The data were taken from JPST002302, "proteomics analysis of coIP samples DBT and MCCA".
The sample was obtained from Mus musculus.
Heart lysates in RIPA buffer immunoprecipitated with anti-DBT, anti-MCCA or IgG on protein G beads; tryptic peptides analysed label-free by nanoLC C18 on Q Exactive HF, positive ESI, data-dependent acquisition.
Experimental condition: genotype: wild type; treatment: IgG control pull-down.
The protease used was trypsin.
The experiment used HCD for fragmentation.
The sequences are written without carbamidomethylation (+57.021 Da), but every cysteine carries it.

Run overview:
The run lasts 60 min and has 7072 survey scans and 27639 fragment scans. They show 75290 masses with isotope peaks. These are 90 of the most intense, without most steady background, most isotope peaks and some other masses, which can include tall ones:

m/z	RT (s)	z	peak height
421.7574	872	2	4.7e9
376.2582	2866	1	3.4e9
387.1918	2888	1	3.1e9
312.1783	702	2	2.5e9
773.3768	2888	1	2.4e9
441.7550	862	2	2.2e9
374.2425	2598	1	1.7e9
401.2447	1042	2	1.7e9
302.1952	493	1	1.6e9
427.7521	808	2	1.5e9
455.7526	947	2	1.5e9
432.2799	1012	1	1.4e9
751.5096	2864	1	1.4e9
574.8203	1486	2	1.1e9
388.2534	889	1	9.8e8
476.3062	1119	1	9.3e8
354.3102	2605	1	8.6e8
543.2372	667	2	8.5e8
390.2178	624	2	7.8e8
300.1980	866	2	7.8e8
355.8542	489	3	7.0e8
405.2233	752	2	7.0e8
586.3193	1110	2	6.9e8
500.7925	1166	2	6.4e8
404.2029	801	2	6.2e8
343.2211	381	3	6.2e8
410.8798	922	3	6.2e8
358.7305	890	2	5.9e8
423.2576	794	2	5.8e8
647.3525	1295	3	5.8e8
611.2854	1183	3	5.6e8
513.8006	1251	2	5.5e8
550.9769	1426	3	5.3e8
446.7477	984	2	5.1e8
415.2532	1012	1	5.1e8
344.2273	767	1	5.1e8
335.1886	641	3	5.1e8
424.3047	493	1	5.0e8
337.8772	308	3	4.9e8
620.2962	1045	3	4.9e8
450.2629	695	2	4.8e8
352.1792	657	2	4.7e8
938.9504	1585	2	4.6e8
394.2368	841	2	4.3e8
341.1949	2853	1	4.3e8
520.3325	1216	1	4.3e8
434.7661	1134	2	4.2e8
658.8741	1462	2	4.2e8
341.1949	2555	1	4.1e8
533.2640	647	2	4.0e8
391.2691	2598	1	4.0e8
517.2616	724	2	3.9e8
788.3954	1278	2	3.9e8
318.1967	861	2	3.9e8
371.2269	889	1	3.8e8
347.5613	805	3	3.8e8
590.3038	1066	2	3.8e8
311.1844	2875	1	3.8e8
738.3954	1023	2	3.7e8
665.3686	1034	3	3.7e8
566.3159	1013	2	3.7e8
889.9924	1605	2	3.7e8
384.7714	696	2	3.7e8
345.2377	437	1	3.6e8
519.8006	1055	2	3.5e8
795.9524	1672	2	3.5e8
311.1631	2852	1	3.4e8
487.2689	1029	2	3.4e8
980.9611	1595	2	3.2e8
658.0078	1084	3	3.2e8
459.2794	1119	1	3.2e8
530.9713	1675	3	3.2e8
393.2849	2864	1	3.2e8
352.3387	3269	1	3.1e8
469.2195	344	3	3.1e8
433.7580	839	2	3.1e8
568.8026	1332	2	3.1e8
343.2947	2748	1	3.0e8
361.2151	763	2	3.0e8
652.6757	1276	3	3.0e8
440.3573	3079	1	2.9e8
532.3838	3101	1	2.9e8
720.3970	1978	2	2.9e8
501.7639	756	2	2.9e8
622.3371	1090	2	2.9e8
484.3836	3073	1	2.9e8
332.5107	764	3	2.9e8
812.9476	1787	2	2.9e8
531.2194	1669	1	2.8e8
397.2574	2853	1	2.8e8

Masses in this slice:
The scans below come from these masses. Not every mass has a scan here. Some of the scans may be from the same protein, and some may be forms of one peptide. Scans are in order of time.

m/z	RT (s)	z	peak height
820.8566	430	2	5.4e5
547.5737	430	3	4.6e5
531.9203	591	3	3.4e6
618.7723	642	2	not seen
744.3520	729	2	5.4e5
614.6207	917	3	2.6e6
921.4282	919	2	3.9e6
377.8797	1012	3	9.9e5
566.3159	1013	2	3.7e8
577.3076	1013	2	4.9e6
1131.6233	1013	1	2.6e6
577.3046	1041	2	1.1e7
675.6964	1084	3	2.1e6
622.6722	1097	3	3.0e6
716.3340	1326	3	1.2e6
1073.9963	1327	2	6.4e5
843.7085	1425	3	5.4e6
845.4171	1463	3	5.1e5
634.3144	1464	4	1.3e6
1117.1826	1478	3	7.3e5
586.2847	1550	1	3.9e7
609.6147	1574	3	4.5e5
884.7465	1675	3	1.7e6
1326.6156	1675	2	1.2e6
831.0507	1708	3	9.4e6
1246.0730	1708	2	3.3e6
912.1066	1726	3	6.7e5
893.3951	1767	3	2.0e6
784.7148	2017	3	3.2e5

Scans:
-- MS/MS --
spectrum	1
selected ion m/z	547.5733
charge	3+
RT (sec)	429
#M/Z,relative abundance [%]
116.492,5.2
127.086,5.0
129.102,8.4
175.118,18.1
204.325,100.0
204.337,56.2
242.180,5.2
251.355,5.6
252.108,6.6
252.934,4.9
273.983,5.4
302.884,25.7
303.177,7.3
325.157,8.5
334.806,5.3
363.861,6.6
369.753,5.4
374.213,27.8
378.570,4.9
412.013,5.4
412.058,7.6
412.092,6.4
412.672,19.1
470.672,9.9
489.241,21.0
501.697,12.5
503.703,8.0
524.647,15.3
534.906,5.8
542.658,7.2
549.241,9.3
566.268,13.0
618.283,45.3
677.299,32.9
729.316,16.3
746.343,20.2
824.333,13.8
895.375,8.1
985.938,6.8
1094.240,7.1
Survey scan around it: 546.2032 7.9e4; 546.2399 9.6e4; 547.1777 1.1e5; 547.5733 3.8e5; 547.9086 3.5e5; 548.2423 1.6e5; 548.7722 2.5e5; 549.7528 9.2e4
Fragment ions: 175.118 [y1 +R], 303.177 [y2 +Q], 374.213 [y3 +A], 489.241 [y4 +D], 618.283 [y5 +E], 746.343 [y6 +Q], 549.241 [b5], 677.299 [b6 +Q], 824.333 [b7 +M[+15.9949]], 412.672 [b7++], 895.375 [b8 +A], 729.316 [y6-NH3], 503.703 [b9-NH3++], 252.108 [internal-NH]
Peptide matches: {"[-17.0265]-QSVNHQM[+15.9949]AQEDAQR": 0.99}
From: Annexin A7 (Anxa7, Q07076)

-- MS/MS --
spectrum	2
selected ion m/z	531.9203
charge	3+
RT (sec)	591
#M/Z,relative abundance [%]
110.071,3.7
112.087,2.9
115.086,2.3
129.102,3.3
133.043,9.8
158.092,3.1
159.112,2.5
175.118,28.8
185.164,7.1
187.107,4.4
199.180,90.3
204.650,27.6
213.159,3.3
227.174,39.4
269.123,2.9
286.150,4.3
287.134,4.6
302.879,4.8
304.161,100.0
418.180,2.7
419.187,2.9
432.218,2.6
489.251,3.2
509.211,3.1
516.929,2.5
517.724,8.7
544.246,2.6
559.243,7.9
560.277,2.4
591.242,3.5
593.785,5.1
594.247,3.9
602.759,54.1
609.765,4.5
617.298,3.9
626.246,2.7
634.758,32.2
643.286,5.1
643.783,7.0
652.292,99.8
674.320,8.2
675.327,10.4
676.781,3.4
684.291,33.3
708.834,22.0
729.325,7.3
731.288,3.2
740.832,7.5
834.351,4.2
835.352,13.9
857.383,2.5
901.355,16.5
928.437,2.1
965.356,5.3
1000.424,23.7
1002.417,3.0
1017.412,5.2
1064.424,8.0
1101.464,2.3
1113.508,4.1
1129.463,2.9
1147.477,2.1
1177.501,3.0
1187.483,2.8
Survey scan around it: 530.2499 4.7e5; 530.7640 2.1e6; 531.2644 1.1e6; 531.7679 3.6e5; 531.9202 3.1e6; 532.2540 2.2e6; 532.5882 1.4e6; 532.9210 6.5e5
Fragment ions: 175.118 [y1 +R], 304.161 [y2 +E], 419.187 [y3 +D], 517.724 [y8++], 591.242 [y9++ +M[+15.9949]], 634.758 [y10++ +S], 684.291 [y11++ +V], 740.832 [y12++ +L], 227.174 [b2 +LL], 158.092 [y1-NH3], 286.150 [y2-H2O], 287.134 [y2-NH3], 729.325 [y6-NH3], 857.383 [y7-NH3], 1017.412 [y8-NH3], 509.211 [y8-NH3++], 559.243 [y9-CH4SO++], 602.759 [y10-CH4SO++], 626.246 [y10-NH3++], 652.292 [y11-CH4SO++], 708.834 [y12-CH4SO++], 199.180 [a2], 159.112 [internal-VS-CO], 185.164 [internal-LV-CO], 187.107 [internal-VS], 213.159 [internal-LV], 112.087 [imm(R-NH3)], 133.043 [imm(C(cam))]
Peptide matches: {"LLVSM[+15.9949]CQGNRDER": 0.99}
From: Annexin A7 (Anxa7, Q07076)
Likely interfering peptide: LLCGGGAAADR, 2+, precursor 530.76. Ions: 432.218 [y4], 560.277 [y6], 617.298 [y7], 674.320 [y8], 834.351 [y9]

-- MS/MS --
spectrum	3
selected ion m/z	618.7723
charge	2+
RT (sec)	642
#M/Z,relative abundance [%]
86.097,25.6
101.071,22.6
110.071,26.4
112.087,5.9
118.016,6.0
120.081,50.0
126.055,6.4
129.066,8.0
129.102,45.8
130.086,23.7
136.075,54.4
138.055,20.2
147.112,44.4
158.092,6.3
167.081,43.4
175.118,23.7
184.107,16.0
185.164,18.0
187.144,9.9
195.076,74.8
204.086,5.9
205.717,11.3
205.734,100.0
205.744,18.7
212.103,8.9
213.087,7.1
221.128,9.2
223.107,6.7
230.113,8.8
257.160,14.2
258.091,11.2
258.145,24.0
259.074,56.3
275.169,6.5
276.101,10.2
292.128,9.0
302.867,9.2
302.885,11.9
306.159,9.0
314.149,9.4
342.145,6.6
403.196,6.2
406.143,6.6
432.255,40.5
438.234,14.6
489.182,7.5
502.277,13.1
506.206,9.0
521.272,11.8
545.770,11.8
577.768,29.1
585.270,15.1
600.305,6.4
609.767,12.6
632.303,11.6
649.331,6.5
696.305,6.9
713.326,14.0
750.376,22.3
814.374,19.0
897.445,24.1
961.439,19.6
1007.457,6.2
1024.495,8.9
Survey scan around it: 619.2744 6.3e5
Fragment ions: 147.112 [y1 +K], 275.169 [y2 +Q], 438.234 [y3 +Y], 585.270 [y4 +M[+15.9949]], 713.326 [y5 +Q], 814.374 [y6 +T], 961.439 [y7 +F], 276.101 [b2 +QM[+15.9949]], 129.102 [y1-H2O], 130.086 [y1-NH3], 257.160 [y2-H2O], 258.145 [y2-NH3], 521.272 [y4-CH4SO], 649.331 [y5-CH4SO], 696.305 [y5-NH3], 750.376 [y6-CH4SO], 897.445 [y7-CH4SO], 212.103 [b2-CH4SO], 258.091 [b2-H2O], 259.074 [b2-NH3], 406.143 [b3-NH3], 506.206 [b4-H2O], 101.071 [a1], 609.767 [parent-H2O++], 120.081 [imm(F)], 136.075 [imm(Y)]
Peptide matches: {"QM[+15.9949]FTQM[+15.9949]YQK": 0.99}
From: Annexin A7 (Anxa7, Q07076)

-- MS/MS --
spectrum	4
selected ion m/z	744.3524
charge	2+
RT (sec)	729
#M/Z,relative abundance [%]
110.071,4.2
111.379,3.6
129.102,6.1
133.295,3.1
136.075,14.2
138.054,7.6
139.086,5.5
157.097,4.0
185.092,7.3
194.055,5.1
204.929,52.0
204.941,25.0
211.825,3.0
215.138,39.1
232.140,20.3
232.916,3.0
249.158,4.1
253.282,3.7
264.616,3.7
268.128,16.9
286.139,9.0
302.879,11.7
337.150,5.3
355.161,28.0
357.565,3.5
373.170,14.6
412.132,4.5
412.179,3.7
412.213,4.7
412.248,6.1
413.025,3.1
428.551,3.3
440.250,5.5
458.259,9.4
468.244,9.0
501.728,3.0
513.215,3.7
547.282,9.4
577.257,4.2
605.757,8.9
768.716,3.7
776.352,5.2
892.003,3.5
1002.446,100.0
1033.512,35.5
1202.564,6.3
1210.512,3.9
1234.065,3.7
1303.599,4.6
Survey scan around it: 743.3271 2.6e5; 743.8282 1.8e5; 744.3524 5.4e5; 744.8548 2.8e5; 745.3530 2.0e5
Fragment ions: 232.140 [y2 +GR], 547.282 [y5 +TVD], 776.352 [y7 +ND], 1002.446 [y9 +PE], 501.728 [y9++], 1202.564 [y11 +SI], 1303.599 [y12 +T], 185.092 [b2 +PS], 286.139 [b3 +T], 373.170 [b4 +S], 268.128 [b3-H2O], 355.161 [b4-H2O], 468.244 [b5-H2O], 157.097 [a2]
Peptide matches: {"PSTSIPENDTVDGR": 0.99}
From: TFG protein (Tfg, Q9Z1A1)

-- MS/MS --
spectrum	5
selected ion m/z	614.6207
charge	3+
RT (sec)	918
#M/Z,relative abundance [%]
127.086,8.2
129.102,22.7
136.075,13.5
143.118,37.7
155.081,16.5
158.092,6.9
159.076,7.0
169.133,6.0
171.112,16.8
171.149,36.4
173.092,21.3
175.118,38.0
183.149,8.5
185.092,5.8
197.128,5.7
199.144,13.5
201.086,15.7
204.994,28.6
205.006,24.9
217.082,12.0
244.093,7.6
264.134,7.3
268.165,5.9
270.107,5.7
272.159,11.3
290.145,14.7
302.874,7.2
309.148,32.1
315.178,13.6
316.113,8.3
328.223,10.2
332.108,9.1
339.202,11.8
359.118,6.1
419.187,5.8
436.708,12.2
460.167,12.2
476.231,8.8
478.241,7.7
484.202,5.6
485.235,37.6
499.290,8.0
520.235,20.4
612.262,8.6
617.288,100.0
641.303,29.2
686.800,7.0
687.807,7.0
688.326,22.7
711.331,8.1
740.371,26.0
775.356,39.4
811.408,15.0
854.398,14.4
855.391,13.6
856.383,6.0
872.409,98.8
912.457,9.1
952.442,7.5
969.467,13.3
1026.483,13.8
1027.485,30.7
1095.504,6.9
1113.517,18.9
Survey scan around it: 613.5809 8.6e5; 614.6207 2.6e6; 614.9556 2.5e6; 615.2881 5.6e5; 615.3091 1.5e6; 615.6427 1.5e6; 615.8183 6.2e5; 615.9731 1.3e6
Fragment ions: 175.118 [y1 +R], 290.145 [y2 +D], 419.187 [y3 +E], 520.235 [y4 +T], 617.288 [y5 +P], 309.148 [y5++], 688.326 [y6 +A], 775.356 [y7 +S], 872.409 [y8 +P], 436.708 [y8++], 969.467 [y9 +P], 485.235 [y9++], 1026.483 [y10 +G], 1113.517 [y11 +S], 171.112 [b2 +GL], 272.159 [b3 +T], 158.092 [y1-NH3], 854.398 [y8-H2O], 476.231 [y9-H2O++], 1095.504 [y11-H2O], 484.202 [b5-H2O], 612.262 [b6-H2O], 711.331 [b7-H2O], 855.391 [b9-H2O], 952.442 [b10-H2O], 143.118 [a2], 127.086 [internal-GP-CO], 155.081 [internal-GP], 159.076 [internal-SA], 185.092 [internal-PS], 217.082 [internal-TD], 244.093 [internal-DQ], 332.108 [internal-TDD], 359.118 [internal-DDQ], 460.167 [internal-TDDQ]
Peptide matches: {"GLTDDQVSGPPSAPTEDR": 0.99}
From: TFG protein (Tfg, Q9Z1A1)

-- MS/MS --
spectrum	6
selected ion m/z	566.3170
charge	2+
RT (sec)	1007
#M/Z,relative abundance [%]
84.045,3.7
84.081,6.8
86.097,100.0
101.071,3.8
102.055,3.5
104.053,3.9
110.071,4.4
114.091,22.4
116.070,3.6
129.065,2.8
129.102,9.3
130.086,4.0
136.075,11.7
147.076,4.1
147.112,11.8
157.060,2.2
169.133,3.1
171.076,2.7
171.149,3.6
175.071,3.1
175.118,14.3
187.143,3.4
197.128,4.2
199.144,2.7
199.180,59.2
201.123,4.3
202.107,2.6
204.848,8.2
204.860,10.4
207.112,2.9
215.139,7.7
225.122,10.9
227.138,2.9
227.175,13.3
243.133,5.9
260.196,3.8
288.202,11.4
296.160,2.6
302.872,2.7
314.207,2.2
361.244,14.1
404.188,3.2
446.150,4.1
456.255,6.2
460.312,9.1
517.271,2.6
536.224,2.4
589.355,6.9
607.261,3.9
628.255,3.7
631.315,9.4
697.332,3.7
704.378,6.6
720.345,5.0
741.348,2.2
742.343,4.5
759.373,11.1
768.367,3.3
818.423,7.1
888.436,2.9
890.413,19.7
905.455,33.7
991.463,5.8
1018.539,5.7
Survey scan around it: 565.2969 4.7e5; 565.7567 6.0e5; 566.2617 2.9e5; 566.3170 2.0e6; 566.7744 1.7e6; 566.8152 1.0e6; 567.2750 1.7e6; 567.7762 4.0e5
Fragment ions: 147.112 [y1 +K], 260.196 [y2 +I], 361.244 [y3 +T], 460.312 [y4 +V], 589.355 [y5 +E], 704.378 [y6 +D], 818.423 [y7 +N], 905.455 [y8 +S], 1018.539 [y9 +L], 227.175 [b2 +LL], 314.207 [b3 +S], 129.102 [y1-H2O], 130.086 [y1-NH3], 888.436 [y8-NH3], 199.180 [a2], 187.143 [internal-TI-CO], 197.128 [internal-TI-H2O], 201.123 [internal-LS], 215.139 [internal-TI], 446.150 [internal-SNDE], 84.045 [imm(E-H2O)], 84.081 [imm(K-NH3)], 86.097 [imm(L/I)], 102.055 [imm(E)]
Peptide matches: {"LLSNDEVTIK": 0.99}
From: TFG protein (Tfg, Q9Z1A1)

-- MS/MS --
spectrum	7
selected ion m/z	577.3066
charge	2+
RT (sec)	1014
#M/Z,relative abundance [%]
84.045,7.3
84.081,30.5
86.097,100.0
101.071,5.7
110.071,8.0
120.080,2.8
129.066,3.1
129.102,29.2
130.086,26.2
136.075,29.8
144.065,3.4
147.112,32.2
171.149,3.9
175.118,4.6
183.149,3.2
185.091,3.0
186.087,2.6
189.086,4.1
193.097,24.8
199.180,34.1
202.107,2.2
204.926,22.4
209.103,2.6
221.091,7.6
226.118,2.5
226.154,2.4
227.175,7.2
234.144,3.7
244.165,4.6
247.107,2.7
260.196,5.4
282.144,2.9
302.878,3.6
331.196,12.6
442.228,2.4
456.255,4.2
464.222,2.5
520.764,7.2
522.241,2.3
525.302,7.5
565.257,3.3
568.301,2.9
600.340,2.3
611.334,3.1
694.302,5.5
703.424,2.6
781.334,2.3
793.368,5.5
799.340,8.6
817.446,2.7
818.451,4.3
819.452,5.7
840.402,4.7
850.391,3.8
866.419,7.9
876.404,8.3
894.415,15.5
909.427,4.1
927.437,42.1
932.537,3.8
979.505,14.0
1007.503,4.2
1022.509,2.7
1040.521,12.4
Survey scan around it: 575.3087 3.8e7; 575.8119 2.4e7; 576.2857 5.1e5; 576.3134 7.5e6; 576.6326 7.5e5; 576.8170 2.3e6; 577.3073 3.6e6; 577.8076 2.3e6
Compared with scan 6, the neutral mass is about 21.98 Da heavier. Recurring here: that scan's b2, y1 and y2. Shifted by that mass: that scan's y5 to 611.334, y7 to 840.402, y8 to 927.437, y9 to 1040.521.
Fragment ions: 147.112 [y1 +K], 260.196 [y2 +I], 611.334 [y5 +E[+21.9819]VT], 840.402 [y7 +ND], 927.437 [y8 +S], 464.222 [y8++], 1040.521 [y9 +L], 520.764 [y9++], 227.175 [b2 +LL], 694.302 [b6], 793.368 [b7 +V], 894.415 [b8 +T], 1007.503 [b9 +I], 129.102 [y1-H2O], 130.086 [y1-NH3], 909.427 [y8-H2O], 1022.509 [y9-H2O], 876.404 [b8-H2O], 199.180 [a2], 866.419 [a8], 979.505 [a9], 568.301 [parent-H2O++], 84.081 [imm(K-NH3)], 86.097 [imm(L/I)]
Peptide matches: {"LLSNDEVTIK + a sodium ion in place of a proton (+21.982 Da) (site open)": 0.90}
From: TFG protein (Tfg, Q9Z1A1)

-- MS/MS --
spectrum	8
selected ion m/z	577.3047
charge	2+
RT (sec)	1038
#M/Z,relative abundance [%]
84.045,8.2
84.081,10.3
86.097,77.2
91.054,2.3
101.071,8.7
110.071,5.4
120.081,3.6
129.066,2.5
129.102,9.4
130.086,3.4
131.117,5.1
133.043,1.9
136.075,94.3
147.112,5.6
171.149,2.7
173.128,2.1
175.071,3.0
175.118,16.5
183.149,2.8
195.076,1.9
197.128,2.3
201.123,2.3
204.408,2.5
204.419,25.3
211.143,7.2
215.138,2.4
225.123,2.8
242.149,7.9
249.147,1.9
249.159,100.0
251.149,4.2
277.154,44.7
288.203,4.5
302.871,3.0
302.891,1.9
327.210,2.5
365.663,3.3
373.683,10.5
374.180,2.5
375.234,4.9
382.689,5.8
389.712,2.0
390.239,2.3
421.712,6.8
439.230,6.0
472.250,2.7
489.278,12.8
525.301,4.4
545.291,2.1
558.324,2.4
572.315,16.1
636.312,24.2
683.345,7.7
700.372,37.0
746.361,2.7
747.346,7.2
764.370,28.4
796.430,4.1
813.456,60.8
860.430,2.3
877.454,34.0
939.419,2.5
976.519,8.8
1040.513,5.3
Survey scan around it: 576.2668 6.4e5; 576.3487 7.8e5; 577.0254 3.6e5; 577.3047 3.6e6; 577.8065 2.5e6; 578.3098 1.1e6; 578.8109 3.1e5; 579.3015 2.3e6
Fragment ions: 175.118 [y1 +R], 288.203 [y2 +L], 375.234 [y3 +S], 489.278 [y4 +N], 636.312 [y5 +M[+15.9949]], 764.370 [y6 +Q], 382.689 [y6++], 877.454 [y7 +L], 439.230 [y7++], 1040.513 [y8 +Y], 277.154 [b2 +LY], 390.239 [b3 +L], 472.250 [y4-NH3], 572.315 [y5-CH4SO], 700.372 [y6-CH4SO], 746.361 [y6-H2O], 747.346 [y6-NH3], 373.683 [y6-H2O++], 813.456 [y7-CH4SO], 860.430 [y7-NH3], 976.519 [y8-CH4SO], 249.159 [a2], 173.128 [internal-SL-CO], 201.123 [internal-SL], 242.149 [internal-LQ], 84.045 [imm(Q-NH3)], 86.097 [imm(L/I)], 101.071 [imm(Q)], 136.075 [imm(Y)]
Peptide matches: {"LYLQM[+15.9949]NSLR": 0.99}
From: Immunoglobulin heavy variable 16-1 (Ighv16-1, A0A0A6YW39)

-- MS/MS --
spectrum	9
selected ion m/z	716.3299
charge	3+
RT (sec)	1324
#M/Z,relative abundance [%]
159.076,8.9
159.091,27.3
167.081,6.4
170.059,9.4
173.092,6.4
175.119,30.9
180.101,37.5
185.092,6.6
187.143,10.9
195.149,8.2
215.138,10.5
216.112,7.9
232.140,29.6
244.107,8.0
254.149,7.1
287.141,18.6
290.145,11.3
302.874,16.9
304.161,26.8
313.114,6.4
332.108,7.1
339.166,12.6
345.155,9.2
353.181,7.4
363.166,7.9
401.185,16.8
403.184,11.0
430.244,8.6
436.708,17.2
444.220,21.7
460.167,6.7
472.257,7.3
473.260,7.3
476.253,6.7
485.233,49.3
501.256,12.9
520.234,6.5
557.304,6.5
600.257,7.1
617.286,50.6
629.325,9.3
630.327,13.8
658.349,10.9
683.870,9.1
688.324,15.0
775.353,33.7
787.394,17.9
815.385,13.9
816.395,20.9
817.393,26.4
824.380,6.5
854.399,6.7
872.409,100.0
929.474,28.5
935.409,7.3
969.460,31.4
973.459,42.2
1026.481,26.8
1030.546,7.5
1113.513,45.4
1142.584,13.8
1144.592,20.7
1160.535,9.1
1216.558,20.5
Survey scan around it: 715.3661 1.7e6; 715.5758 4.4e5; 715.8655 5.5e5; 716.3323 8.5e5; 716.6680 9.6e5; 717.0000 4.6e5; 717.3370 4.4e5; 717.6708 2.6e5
Against scan 5, the neutral mass is about 305.13 Da heavier. The peaks in common include scan 5's y6, y7, y8, y8++, y9, y9++, y10 and y11.
Fragment ions: 175.119 [y1 +R], 290.145 [y2 +D], 520.234 [y4 +TE], 617.286 [y5 +P], 688.324 [y6 +A], 775.353 [y7 +S], 872.409 [y8 +P], 436.708 [y8++], 969.460 [y9 +P], 485.233 [y9++], 1026.481 [y10 +G], 1113.513 [y11 +S], 159.076 [b2 +SA], 363.166 [b4 +FG], 476.253 [b5 +L], 935.409 [b9], 600.257 [y5-NH3], 854.399 [y8-H2O], 345.155 [b4-H2O], 167.081 [internal-PS-H2O], 185.092 [internal-PS], 187.143 [internal-LT-CO], 215.138 [internal-LT], 332.108 [internal-TDD], 339.166 [internal-SGPP], 353.181 [internal-PPSA], 460.167 [internal-TDDQ]
Peptide matches: {"SAFGLTDDQVSGPPSAPTEDR": 0.99}
From: TFG protein (Tfg, Q9Z1A1)

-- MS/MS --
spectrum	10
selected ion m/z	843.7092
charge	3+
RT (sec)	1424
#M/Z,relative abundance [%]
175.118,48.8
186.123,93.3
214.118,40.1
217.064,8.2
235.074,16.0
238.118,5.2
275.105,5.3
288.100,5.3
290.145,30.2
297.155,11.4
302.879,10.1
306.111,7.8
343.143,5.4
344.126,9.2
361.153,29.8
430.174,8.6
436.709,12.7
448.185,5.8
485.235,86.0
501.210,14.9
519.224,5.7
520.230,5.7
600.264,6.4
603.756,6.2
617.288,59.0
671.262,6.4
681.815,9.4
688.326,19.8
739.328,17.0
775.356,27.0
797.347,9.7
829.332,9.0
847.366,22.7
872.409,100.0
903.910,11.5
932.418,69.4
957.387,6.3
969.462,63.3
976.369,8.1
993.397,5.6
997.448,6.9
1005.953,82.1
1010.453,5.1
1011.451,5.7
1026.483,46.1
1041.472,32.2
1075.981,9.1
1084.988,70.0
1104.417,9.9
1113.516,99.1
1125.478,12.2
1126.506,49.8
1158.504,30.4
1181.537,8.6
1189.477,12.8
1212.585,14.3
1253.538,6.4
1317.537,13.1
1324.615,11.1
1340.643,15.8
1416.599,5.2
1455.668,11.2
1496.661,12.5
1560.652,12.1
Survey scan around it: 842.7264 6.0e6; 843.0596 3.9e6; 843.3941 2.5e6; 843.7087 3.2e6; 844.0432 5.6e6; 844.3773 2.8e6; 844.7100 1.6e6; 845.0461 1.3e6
Against scan 9, the neutral mass is about 382.14 Da heavier. The peaks in common include that scan's y6, y7, y8, y8++, y9, y9++, y10 and y11. Moved by the same mass: that scan's b9 to 1317.537 (b12 here).
Fragment ions: 175.118 [y1 +R], 290.145 [y2 +D], 520.230 [y4 +TE], 617.288 [y5 +P], 688.326 [y6 +A], 775.356 [y7 +S], 872.409 [y8 +P], 436.709 [y8++], 969.462 [y9 +P], 485.235 [y9++], 1026.483 [y10 +G], 1113.516 [y11 +S], 1212.585 [y12 +V], 1340.643 [y13 +Q], 739.328 [y14++ +D[+21.9819]], 847.366 [y16++ +TD], 903.910 [y17++ +L], 932.418 [y18++ +G], 1005.953 [y19++ +F], 1041.472 [y20++ +A], 1084.988 [y21++ +S], 1158.504 [y22++ +M[+15.9949]], 214.118 [b2 +NV], 361.153 [b3 +M[+15.9949]], 448.185 [b4 +S], 519.224 [b5 +A], 1189.477 [b11], 1317.537 [b12 +Q], 1416.599 [b13 +V], 1560.652 [b15 +SG], 600.264 [y5-NH3], 997.448 [y19-NH3++], 1075.981 [y21-H2O++], 1126.506 [y22-CH4SO++], 297.155 [b3-CH4SO], 343.143 [b3-H2O], 344.126 [b3-NH3], 430.174 [b4-H2O], 501.210 [b5-H2O], 1125.478 [b11-CH4SO], 1253.538 [b12-CH4SO], 1496.661 [b15-CH4SO], 186.123 [a2], 217.064 [internal-M[+15.9949]S-H2O], 235.074 [internal-M[+15.9949]S], 288.100 [internal-M[+15.9949]SA-H2O], 306.111 [internal-M[+15.9949]SA]
Peptide matches: {"NVM[+15.9949]SAFGLTDDQVSGPPSAPTEDR with a sodium ion in place of a proton (+21.982 Da) (unlocalised)": 0.90}
From: TFG protein (Tfg, Q9Z1A1)

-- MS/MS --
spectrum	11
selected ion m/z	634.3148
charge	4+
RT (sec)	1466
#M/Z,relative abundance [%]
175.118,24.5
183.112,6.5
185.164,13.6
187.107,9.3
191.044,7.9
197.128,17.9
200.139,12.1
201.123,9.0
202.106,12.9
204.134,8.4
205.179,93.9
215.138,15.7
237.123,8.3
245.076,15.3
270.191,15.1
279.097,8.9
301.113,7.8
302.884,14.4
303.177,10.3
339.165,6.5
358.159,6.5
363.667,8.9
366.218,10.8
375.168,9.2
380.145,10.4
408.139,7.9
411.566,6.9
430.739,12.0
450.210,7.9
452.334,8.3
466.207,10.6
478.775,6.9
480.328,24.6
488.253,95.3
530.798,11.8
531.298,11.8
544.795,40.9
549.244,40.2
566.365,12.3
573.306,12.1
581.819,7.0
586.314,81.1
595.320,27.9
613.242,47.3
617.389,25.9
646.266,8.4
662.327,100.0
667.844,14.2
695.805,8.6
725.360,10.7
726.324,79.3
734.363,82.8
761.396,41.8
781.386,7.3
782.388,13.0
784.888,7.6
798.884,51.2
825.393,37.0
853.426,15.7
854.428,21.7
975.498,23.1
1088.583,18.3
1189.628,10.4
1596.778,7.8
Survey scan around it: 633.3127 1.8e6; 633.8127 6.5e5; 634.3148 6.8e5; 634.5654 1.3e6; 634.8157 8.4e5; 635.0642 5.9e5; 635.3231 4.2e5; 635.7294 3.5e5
Fragment ions: 175.118 [y1 +R], 303.177 [y2 +Q], 466.207 [y3 +M[+31.9898]], 613.242 [y4 +M[+15.9949]], 726.324 [y5 +L], 363.667 [y5++], 825.393 [y6 +V], 270.191 [b2 +RI], 480.328 [b4 +PI], 617.389 [b5 +H], 366.218 [b6++ +N], 430.739 [b7++ +E], 975.498 [b8 +D], 488.253 [b8++], 1088.583 [b9 +I], 544.795 [b9++], 1189.628 [b10 +T], 595.320 [b10++], 734.363 [b12++ +YD], 798.884 [b13++ +E], 549.244 [y4-CH4SO], 662.327 [y5-CH4SO], 761.396 [y6-CH4SO], 586.314 [b10-H2O++], 667.844 [b11-H2O++], 725.360 [b12-H2O++], 452.334 [a4], 197.128 [internal-IT-H2O], 215.138 [internal-IT], 245.076 [internal-ED], 279.097 [internal-YD], 358.159 [internal-EDI], 380.145 [internal-TYD], 408.139 [internal-YDE]
Peptide matches: {"RIPIHNEDITYDELVLM[+15.9949]M[+31.9898]QR": 0.90}
From: TFG protein (Tfg, Q9Z1A1)

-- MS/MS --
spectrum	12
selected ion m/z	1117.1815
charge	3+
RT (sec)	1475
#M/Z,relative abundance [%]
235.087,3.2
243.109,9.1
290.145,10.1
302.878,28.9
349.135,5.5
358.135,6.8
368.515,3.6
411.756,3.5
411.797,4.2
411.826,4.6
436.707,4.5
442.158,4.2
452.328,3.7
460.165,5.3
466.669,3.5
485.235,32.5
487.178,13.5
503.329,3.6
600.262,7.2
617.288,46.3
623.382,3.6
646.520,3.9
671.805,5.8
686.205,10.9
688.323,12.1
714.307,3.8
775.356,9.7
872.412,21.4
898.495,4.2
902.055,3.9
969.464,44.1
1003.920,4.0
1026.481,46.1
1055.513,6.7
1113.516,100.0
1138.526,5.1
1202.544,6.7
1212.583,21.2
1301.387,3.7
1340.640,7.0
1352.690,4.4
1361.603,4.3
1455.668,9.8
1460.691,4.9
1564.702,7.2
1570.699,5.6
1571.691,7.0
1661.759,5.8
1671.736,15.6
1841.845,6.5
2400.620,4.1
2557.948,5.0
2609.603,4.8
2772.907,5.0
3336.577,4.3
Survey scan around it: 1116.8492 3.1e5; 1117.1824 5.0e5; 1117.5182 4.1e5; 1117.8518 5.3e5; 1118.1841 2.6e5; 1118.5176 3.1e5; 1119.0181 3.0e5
Fragment ions: 290.145 [y2 +DR], 617.288 [y5 +PTE], 688.323 [y6 +A], 775.356 [y7 +S], 872.412 [y8 +P], 436.707 [y8++], 969.464 [y9 +P], 485.235 [y9++], 1026.481 [y10 +G], 1113.516 [y11 +S], 1212.583 [y12 +V], 1340.640 [y13 +Q], 1455.668 [y14 +D], 1570.699 [y15 +D], 1671.736 [y16 +T], 1841.845 [y18 +GL], 243.109 [b2 +NQ], 358.135 [b3 +D], 487.178 [b4 +E], 600.262 [b5 +I], 714.307 [b6 +N], 1055.513 [b9 +KNV], 1202.544 [b10 +M[+15.9949]], 1564.702 [b14], 671.805 [b12-H2O++], 460.165 [internal-TDDQ], 1571.691 [y15 isotope]
Peptide matches: {"NQDEINKNVM[+15.9949]SAFGLTDDQVSGPPSAPTEDR via the M+1 peak": 0.99}
From: TFG protein (Tfg, Q9Z1A1)

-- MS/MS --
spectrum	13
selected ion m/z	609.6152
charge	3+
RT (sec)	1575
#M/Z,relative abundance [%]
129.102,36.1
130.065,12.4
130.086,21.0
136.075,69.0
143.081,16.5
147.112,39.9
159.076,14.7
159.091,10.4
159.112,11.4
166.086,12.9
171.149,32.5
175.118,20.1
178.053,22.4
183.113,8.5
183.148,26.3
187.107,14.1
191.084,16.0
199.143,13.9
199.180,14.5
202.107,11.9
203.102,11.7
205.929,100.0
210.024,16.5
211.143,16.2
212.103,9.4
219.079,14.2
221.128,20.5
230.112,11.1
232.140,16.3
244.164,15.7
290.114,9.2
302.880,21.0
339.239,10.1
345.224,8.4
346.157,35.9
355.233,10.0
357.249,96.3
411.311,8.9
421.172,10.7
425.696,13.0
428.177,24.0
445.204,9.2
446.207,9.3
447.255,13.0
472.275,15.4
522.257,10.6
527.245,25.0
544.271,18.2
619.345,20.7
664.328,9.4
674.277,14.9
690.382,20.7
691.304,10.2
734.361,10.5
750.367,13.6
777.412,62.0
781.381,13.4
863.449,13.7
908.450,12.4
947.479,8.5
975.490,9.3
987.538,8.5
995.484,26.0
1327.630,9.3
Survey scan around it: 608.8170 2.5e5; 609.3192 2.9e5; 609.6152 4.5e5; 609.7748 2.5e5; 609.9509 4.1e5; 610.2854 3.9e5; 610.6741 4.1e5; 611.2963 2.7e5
Fragment ions: 147.112 [y1 +K], 357.249 [y3 +PL], 472.275 [y4 +D], 619.345 [y5 +F], 690.382 [y6 +A], 777.412 [y7 +S], 428.177 [b4], 527.245 [b5 +V], 674.277 [b6 +M[+15.9949]], 129.102 [y1-H2O], 130.086 [y1-NH3], 339.239 [y3-H2O], 947.479 [y9-CH4SO], 212.103 [internal-AAS-H2O], 230.112 [internal-AAS], 290.114 [internal-M[+15.9949]AA], 421.172 [internal-SAFD], 446.207 [internal-QVM[+15.9949]A]
Peptide matches: {"[-17.0265]-QSTQVM[+15.9949]AASM[+15.9949]SAFDPLK": 0.99}
From: TFG protein (Tfg, Q9Z1A1)

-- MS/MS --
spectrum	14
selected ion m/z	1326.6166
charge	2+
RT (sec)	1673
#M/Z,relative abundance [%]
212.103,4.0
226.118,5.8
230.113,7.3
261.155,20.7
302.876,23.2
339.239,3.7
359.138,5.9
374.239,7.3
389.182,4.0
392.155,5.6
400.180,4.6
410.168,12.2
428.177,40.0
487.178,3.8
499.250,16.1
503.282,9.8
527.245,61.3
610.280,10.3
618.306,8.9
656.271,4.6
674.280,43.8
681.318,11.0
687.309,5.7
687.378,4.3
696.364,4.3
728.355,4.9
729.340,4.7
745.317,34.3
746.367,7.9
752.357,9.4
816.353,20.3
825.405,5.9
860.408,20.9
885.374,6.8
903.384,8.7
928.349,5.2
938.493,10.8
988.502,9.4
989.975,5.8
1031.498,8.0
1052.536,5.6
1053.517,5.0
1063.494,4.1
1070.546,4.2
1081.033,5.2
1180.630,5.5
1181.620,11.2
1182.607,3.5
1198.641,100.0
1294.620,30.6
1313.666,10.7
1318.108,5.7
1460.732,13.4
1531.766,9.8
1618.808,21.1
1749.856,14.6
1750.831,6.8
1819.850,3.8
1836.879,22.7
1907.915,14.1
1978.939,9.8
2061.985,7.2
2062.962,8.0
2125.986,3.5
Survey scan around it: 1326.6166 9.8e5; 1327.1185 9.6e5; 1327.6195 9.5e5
Relative to scan 13, the neutral mass is about 825.39 Da heavier. Shared peaks include scan 13's b4, b5 and b6.
Fragment ions: 261.155 [y2 +NK], 374.239 [y3 +I], 503.282 [y4 +E], 618.306 [y5 +D], 746.367 [y6 +Q], 860.408 [y7 +N], 988.502 [y8 +K], 1198.641 [y10 +PL], 1313.666 [y11 +D], 1460.732 [y12 +F], 1531.766 [y13 +A], 1618.808 [y14 +S], 1749.856 [y15 +M], 1836.879 [y16 +S], 1907.915 [y17 +A], 1978.939 [y18 +A], 989.975 [y18++], 2125.986 [y19 +M[+15.9949]], 1063.494 [y19++], 428.177 [b4], 527.245 [b5 +V], 674.280 [b6 +M[+15.9949]], 745.317 [b7 +A], 816.353 [b8 +A], 903.384 [b9 +S], 728.355 [y6-H2O], 729.340 [y6-NH3], 1180.630 [y10-H2O], 1181.620 [y10-NH3], 1819.850 [y16-NH3], 2061.985 [y19-CH4SO], 1031.498 [y19-CH4SO++], 410.168 [b4-H2O], 610.280 [b6-CH4SO], 656.271 [b6-H2O], 681.318 [b7-CH4SO], 752.357 [b8-CH4SO], 885.374 [b9-H2O], 400.180 [a4], 499.250 [a5], 1294.620 [parent-CH4SO++], 1318.108 [parent-NH3++], 212.103 [internal-TQ-H2O], 230.113 [internal-TQ], 339.239 [internal-PLK], 389.182 [internal-VM[+15.9949]AA], 487.178 [internal-NQDE], 696.364 [internal-PLKNQD]
Peptide matches: {"[-17.0265]-QSTQVM[+15.9949]AASMSAFDPLKNQDEINK": 0.99}
From: TFG protein (Tfg, Q9Z1A1)

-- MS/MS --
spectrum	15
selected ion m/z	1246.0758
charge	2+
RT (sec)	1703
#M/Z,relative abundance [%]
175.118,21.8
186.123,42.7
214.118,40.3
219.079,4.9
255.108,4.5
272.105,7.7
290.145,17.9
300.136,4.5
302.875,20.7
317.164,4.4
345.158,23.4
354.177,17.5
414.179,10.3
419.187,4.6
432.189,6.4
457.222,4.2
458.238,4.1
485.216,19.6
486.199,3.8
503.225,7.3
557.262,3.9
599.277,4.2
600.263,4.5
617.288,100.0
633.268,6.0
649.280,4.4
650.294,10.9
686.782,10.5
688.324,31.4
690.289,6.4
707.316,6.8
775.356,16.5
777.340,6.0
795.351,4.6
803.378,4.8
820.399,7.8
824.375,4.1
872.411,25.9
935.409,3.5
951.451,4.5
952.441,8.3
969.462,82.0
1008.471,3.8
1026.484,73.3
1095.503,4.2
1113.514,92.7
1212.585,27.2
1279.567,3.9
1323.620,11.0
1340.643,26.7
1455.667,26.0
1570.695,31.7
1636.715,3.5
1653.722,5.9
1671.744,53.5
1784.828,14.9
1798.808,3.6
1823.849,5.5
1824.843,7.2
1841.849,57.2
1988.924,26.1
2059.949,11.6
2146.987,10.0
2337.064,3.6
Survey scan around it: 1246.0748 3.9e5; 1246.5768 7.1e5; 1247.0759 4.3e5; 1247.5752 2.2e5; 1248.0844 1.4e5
Relative to scan 9, the neutral mass is about 344.17 Da heavier. The peaks in common include that scan's y2, y5, y6, y7, y8, y9, y10 and y11. Shifted by that mass: scan 9's b9 to 1279.567 (b12 here).
Fragment ions: 175.118 [y1 +R], 290.145 [y2 +D], 419.187 [y3 +E], 617.288 [y5 +PT], 688.324 [y6 +A], 775.356 [y7 +S], 872.411 [y8 +P], 969.462 [y9 +P], 1026.484 [y10 +G], 1113.514 [y11 +S], 1212.585 [y12 +V], 1340.643 [y13 +Q], 1455.667 [y14 +D], 1570.695 [y15 +D], 1671.744 [y16 +T], 1784.828 [y17 +L], 1841.849 [y18 +G], 1988.924 [y19 +F], 2059.949 [y20 +A], 2146.987 [y21 +S], 214.118 [b2 +NV], 345.158 [b3 +M], 432.189 [b4 +S], 503.225 [b5 +A], 650.294 [b6 +F], 707.316 [b7 +G], 820.399 [b8 +L], 1279.567 [b12], 599.277 [y5-H2O], 600.263 [y5-NH3], 951.451 [y9-H2O], 952.441 [y9-NH3], 1008.471 [y10-H2O], 1095.503 [y11-H2O], 1323.620 [y13-NH3], 777.340 [y15-NH3++], 1653.722 [y16-H2O], 1823.849 [y18-H2O], 414.179 [b4-H2O], 485.216 [b5-H2O], 486.199 [b5-NH3], 633.268 [b6-NH3], 690.289 [b7-NH3], 803.378 [b8-NH3], 186.123 [a2], 317.164 [a3], 219.079 [internal-MS], 1824.843 [y18-H2O isotope]
Peptide matches: {"NVMSAFGLTDDQVSGPPSAPTEDR": 0.99}
From: TFG protein (Tfg, Q9Z1A1)

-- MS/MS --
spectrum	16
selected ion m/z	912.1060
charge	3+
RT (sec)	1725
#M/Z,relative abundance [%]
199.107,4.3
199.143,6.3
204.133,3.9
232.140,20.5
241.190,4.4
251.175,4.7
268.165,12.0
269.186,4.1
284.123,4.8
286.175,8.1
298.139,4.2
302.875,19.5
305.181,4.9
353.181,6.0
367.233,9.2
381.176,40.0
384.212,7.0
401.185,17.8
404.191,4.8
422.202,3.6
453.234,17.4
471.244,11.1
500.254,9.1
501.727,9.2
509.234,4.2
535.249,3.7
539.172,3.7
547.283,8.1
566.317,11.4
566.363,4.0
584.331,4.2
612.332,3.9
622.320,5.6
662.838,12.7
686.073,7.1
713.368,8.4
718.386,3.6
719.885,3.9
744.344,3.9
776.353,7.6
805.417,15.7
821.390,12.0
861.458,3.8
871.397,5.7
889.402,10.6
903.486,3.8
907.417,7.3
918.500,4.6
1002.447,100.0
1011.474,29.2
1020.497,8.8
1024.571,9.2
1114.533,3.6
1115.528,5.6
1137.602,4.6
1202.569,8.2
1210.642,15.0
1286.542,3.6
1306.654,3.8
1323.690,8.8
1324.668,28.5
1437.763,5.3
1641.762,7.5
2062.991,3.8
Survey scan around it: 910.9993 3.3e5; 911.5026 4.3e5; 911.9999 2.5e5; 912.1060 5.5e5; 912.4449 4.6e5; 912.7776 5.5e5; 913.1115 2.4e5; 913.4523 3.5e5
Compared with scan 4, the neutral mass is about 1246.61 Da heavier. Shared peaks include scan 4's y2, y5, y7, y9, y9++ and y11.
Fragment ions: 232.140 [y2 +GR], 547.283 [y5 +TVD], 776.353 [y7 +ND], 1002.447 [y9 +PE], 501.727 [y9++], 1115.528 [y10 +I], 1202.569 [y11 +S], 744.344 [y14++ +PST], 1641.762 [y16 +PG], 821.390 [y16++], 1011.474 [y20++], 269.186 [b2 +[+42.0106]-LL], 384.212 [b3 +D], 471.244 [b4 +S], 584.331 [b5 +L], 713.368 [b6 +E], 251.175 [b2-H2O], 453.234 [b4-H2O], 566.317 [b5-H2O], 241.190 [a2], 284.123 [internal-PGE], 381.176 [internal-EPPG], 535.249 [internal-PPGEPG]
Peptide matches: {"[+42.0106]-LLDSLEPPGEPGPSTSIPENDTVDGR": 0.85, "something else": 0.15}
From: TFG protein (Tfg, Q9Z1A1)

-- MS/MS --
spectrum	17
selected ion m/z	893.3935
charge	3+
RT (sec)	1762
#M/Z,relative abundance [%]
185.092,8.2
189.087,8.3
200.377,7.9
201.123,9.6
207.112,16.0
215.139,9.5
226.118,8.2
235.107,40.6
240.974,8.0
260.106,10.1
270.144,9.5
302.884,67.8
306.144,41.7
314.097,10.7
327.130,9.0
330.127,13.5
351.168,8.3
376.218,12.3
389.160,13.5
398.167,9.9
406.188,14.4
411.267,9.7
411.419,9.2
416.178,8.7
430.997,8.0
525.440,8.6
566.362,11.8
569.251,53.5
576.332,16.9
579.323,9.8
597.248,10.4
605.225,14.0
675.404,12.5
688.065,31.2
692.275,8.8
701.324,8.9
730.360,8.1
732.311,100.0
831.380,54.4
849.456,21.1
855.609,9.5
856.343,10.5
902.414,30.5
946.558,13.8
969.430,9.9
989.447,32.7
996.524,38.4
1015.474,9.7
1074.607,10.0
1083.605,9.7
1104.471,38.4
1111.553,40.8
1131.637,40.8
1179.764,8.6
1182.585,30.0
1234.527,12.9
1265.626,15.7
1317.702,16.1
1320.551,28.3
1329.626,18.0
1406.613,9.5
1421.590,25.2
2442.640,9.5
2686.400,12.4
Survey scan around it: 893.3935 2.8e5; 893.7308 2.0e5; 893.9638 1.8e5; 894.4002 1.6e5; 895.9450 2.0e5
Fragment ions: 406.188 [y3 +CAR], 569.251 [y4 +Y], 732.311 [y5 +Y], 831.380 [y6 +V], 902.414 [y7 +A], 989.447 [y8 +S], 1104.471 [y9 +D], 1320.551 [y11 +SE], 1421.590 [y12 +T], 597.248 [b6], 856.343 [b8 +MQ], 969.430 [b9 +L], 389.160 [y3-NH3], 416.178 [b5-H2O]
Peptide matches: {"SSSTAYMQLSSLTSEDSAVYYCAR via the M+1 peak": 0.65, "SSSTAYMELSSLTSEDSAVYYCAR": 0.25}
Another sequence also explains some of the peaks.
From: Immunoglobulin heavy variable 1-66 (Ighv1-66, A0A075B5X5), if the peptide is right

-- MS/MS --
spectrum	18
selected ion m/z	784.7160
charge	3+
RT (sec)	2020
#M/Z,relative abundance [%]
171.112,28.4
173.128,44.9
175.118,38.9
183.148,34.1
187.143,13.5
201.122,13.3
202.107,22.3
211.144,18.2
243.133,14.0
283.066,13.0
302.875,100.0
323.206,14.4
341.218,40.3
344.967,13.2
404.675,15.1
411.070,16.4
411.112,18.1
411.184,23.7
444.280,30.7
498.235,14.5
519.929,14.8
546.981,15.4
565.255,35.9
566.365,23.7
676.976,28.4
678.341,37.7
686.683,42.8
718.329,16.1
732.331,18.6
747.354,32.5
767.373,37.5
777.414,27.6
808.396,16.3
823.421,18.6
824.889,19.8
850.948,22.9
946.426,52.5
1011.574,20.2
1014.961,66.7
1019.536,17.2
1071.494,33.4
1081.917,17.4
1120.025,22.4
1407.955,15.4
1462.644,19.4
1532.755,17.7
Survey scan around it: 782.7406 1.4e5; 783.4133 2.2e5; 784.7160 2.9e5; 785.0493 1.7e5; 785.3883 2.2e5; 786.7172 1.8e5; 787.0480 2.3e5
Fragment ions: 175.118 [y1 +R], 565.255 [y4 +MMQ], 678.341 [y5 +L], 777.414 [y6 +V], 1019.536 [y8 +EL], 767.373 [y12++], 824.889 [y13++ +D], 946.426 [y15++ +NE], 1014.961 [y16++ +H], 676.976 [y16+++], 1071.494 [y17++ +I], 1120.025 [y18++ +P], 211.144 [b2 +IP], 1462.644 [b12], 183.148 [a2]
Peptide matches: {"IPIHNEDITYDELVLMMQR with a sodium ion in place of a proton (+21.982 Da) (unlocalised)": 0.90}
From: TFG protein (Tfg, Q9Z1A1)

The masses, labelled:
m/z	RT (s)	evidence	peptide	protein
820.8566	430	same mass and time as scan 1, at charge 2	[-17.0265]-QSVNHQM[+15.9949]AQEDAQR	Anxa7
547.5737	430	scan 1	[-17.0265]-QSVNHQM[+15.9949]AQEDAQR	Anxa7
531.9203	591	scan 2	LLVSM[+15.9949]CQGNRDER	Anxa7
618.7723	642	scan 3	QM[+15.9949]FTQM[+15.9949]YQK	Anxa7
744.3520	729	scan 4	PSTSIPENDTVDGR	Tfg
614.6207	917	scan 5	GLTDDQVSGPPSAPTEDR	Tfg
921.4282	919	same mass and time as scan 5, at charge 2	GLTDDQVSGPPSAPTEDR	Tfg
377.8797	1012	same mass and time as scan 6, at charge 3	LLSNDEVTIK	Tfg
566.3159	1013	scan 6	LLSNDEVTIK	Tfg
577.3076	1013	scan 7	LLSNDEVTIK, carrying a sodium ion in place of a proton (+21.982 Da) at an undetermined site	Tfg
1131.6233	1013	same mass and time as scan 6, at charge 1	LLSNDEVTIK	Tfg
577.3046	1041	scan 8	LYLQM[+15.9949]NSLR	Ighv16-1
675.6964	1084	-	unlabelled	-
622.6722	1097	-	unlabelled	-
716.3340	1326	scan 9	SAFGLTDDQVSGPPSAPTEDR	Tfg
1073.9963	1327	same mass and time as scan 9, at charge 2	SAFGLTDDQVSGPPSAPTEDR	Tfg
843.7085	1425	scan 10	NVM[+15.9949]SAFGLTDDQVSGPPSAPTEDR, carrying a sodium ion in place of a proton (+21.982 Da) at an undetermined site	Tfg
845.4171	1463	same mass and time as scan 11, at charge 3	RIPIHNEDITYDELVLM[+15.9949]M[+31.9898]QR	Tfg
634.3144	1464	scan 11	RIPIHNEDITYDELVLM[+15.9949]M[+31.9898]QR	Tfg
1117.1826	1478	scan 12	NQDEINKNVM[+15.9949]SAFGLTDDQVSGPPSAPTEDR via the M+1 peak	Tfg
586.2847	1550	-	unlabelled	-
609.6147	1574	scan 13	[-17.0265]-QSTQVM[+15.9949]AASM[+15.9949]SAFDPLK	Tfg
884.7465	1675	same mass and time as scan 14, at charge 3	[-17.0265]-QSTQVM[+15.9949]AASMSAFDPLKNQDEINK	Tfg
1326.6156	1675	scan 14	[-17.0265]-QSTQVM[+15.9949]AASMSAFDPLKNQDEINK	Tfg
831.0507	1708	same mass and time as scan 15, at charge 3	NVMSAFGLTDDQVSGPPSAPTEDR	Tfg
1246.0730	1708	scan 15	NVMSAFGLTDDQVSGPPSAPTEDR	Tfg
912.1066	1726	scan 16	[+42.0106]-LLDSLEPPGEPGPSTSIPENDTVDGR	Tfg
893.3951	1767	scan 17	SSSTAYMQLSSLTSEDSAVYYCAR via the M+1 peak (uncertain)	Ighv1-66, if the peptide is right
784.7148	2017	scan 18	IPIHNEDITYDELVLMMQR with a sodium ion in place of a proton (+21.982 Da); the site is not settled	Tfg

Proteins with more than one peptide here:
- Scans 1, 2 and 3: 3 peptides of Annexin A7 (Anxa7, Q07076). These scans cover residues 297-323 and 431-439 of its 463 residues.
- Scans 4, 5, 6, 7, 9, 10, 11, 12, 13, 14, 15, 16 and 18: 11 peptides of TFG protein (Tfg, Q9Z1A1). These scans cover residues 23-42, 48-57, 119-144 and 157-204 of its 397 residues.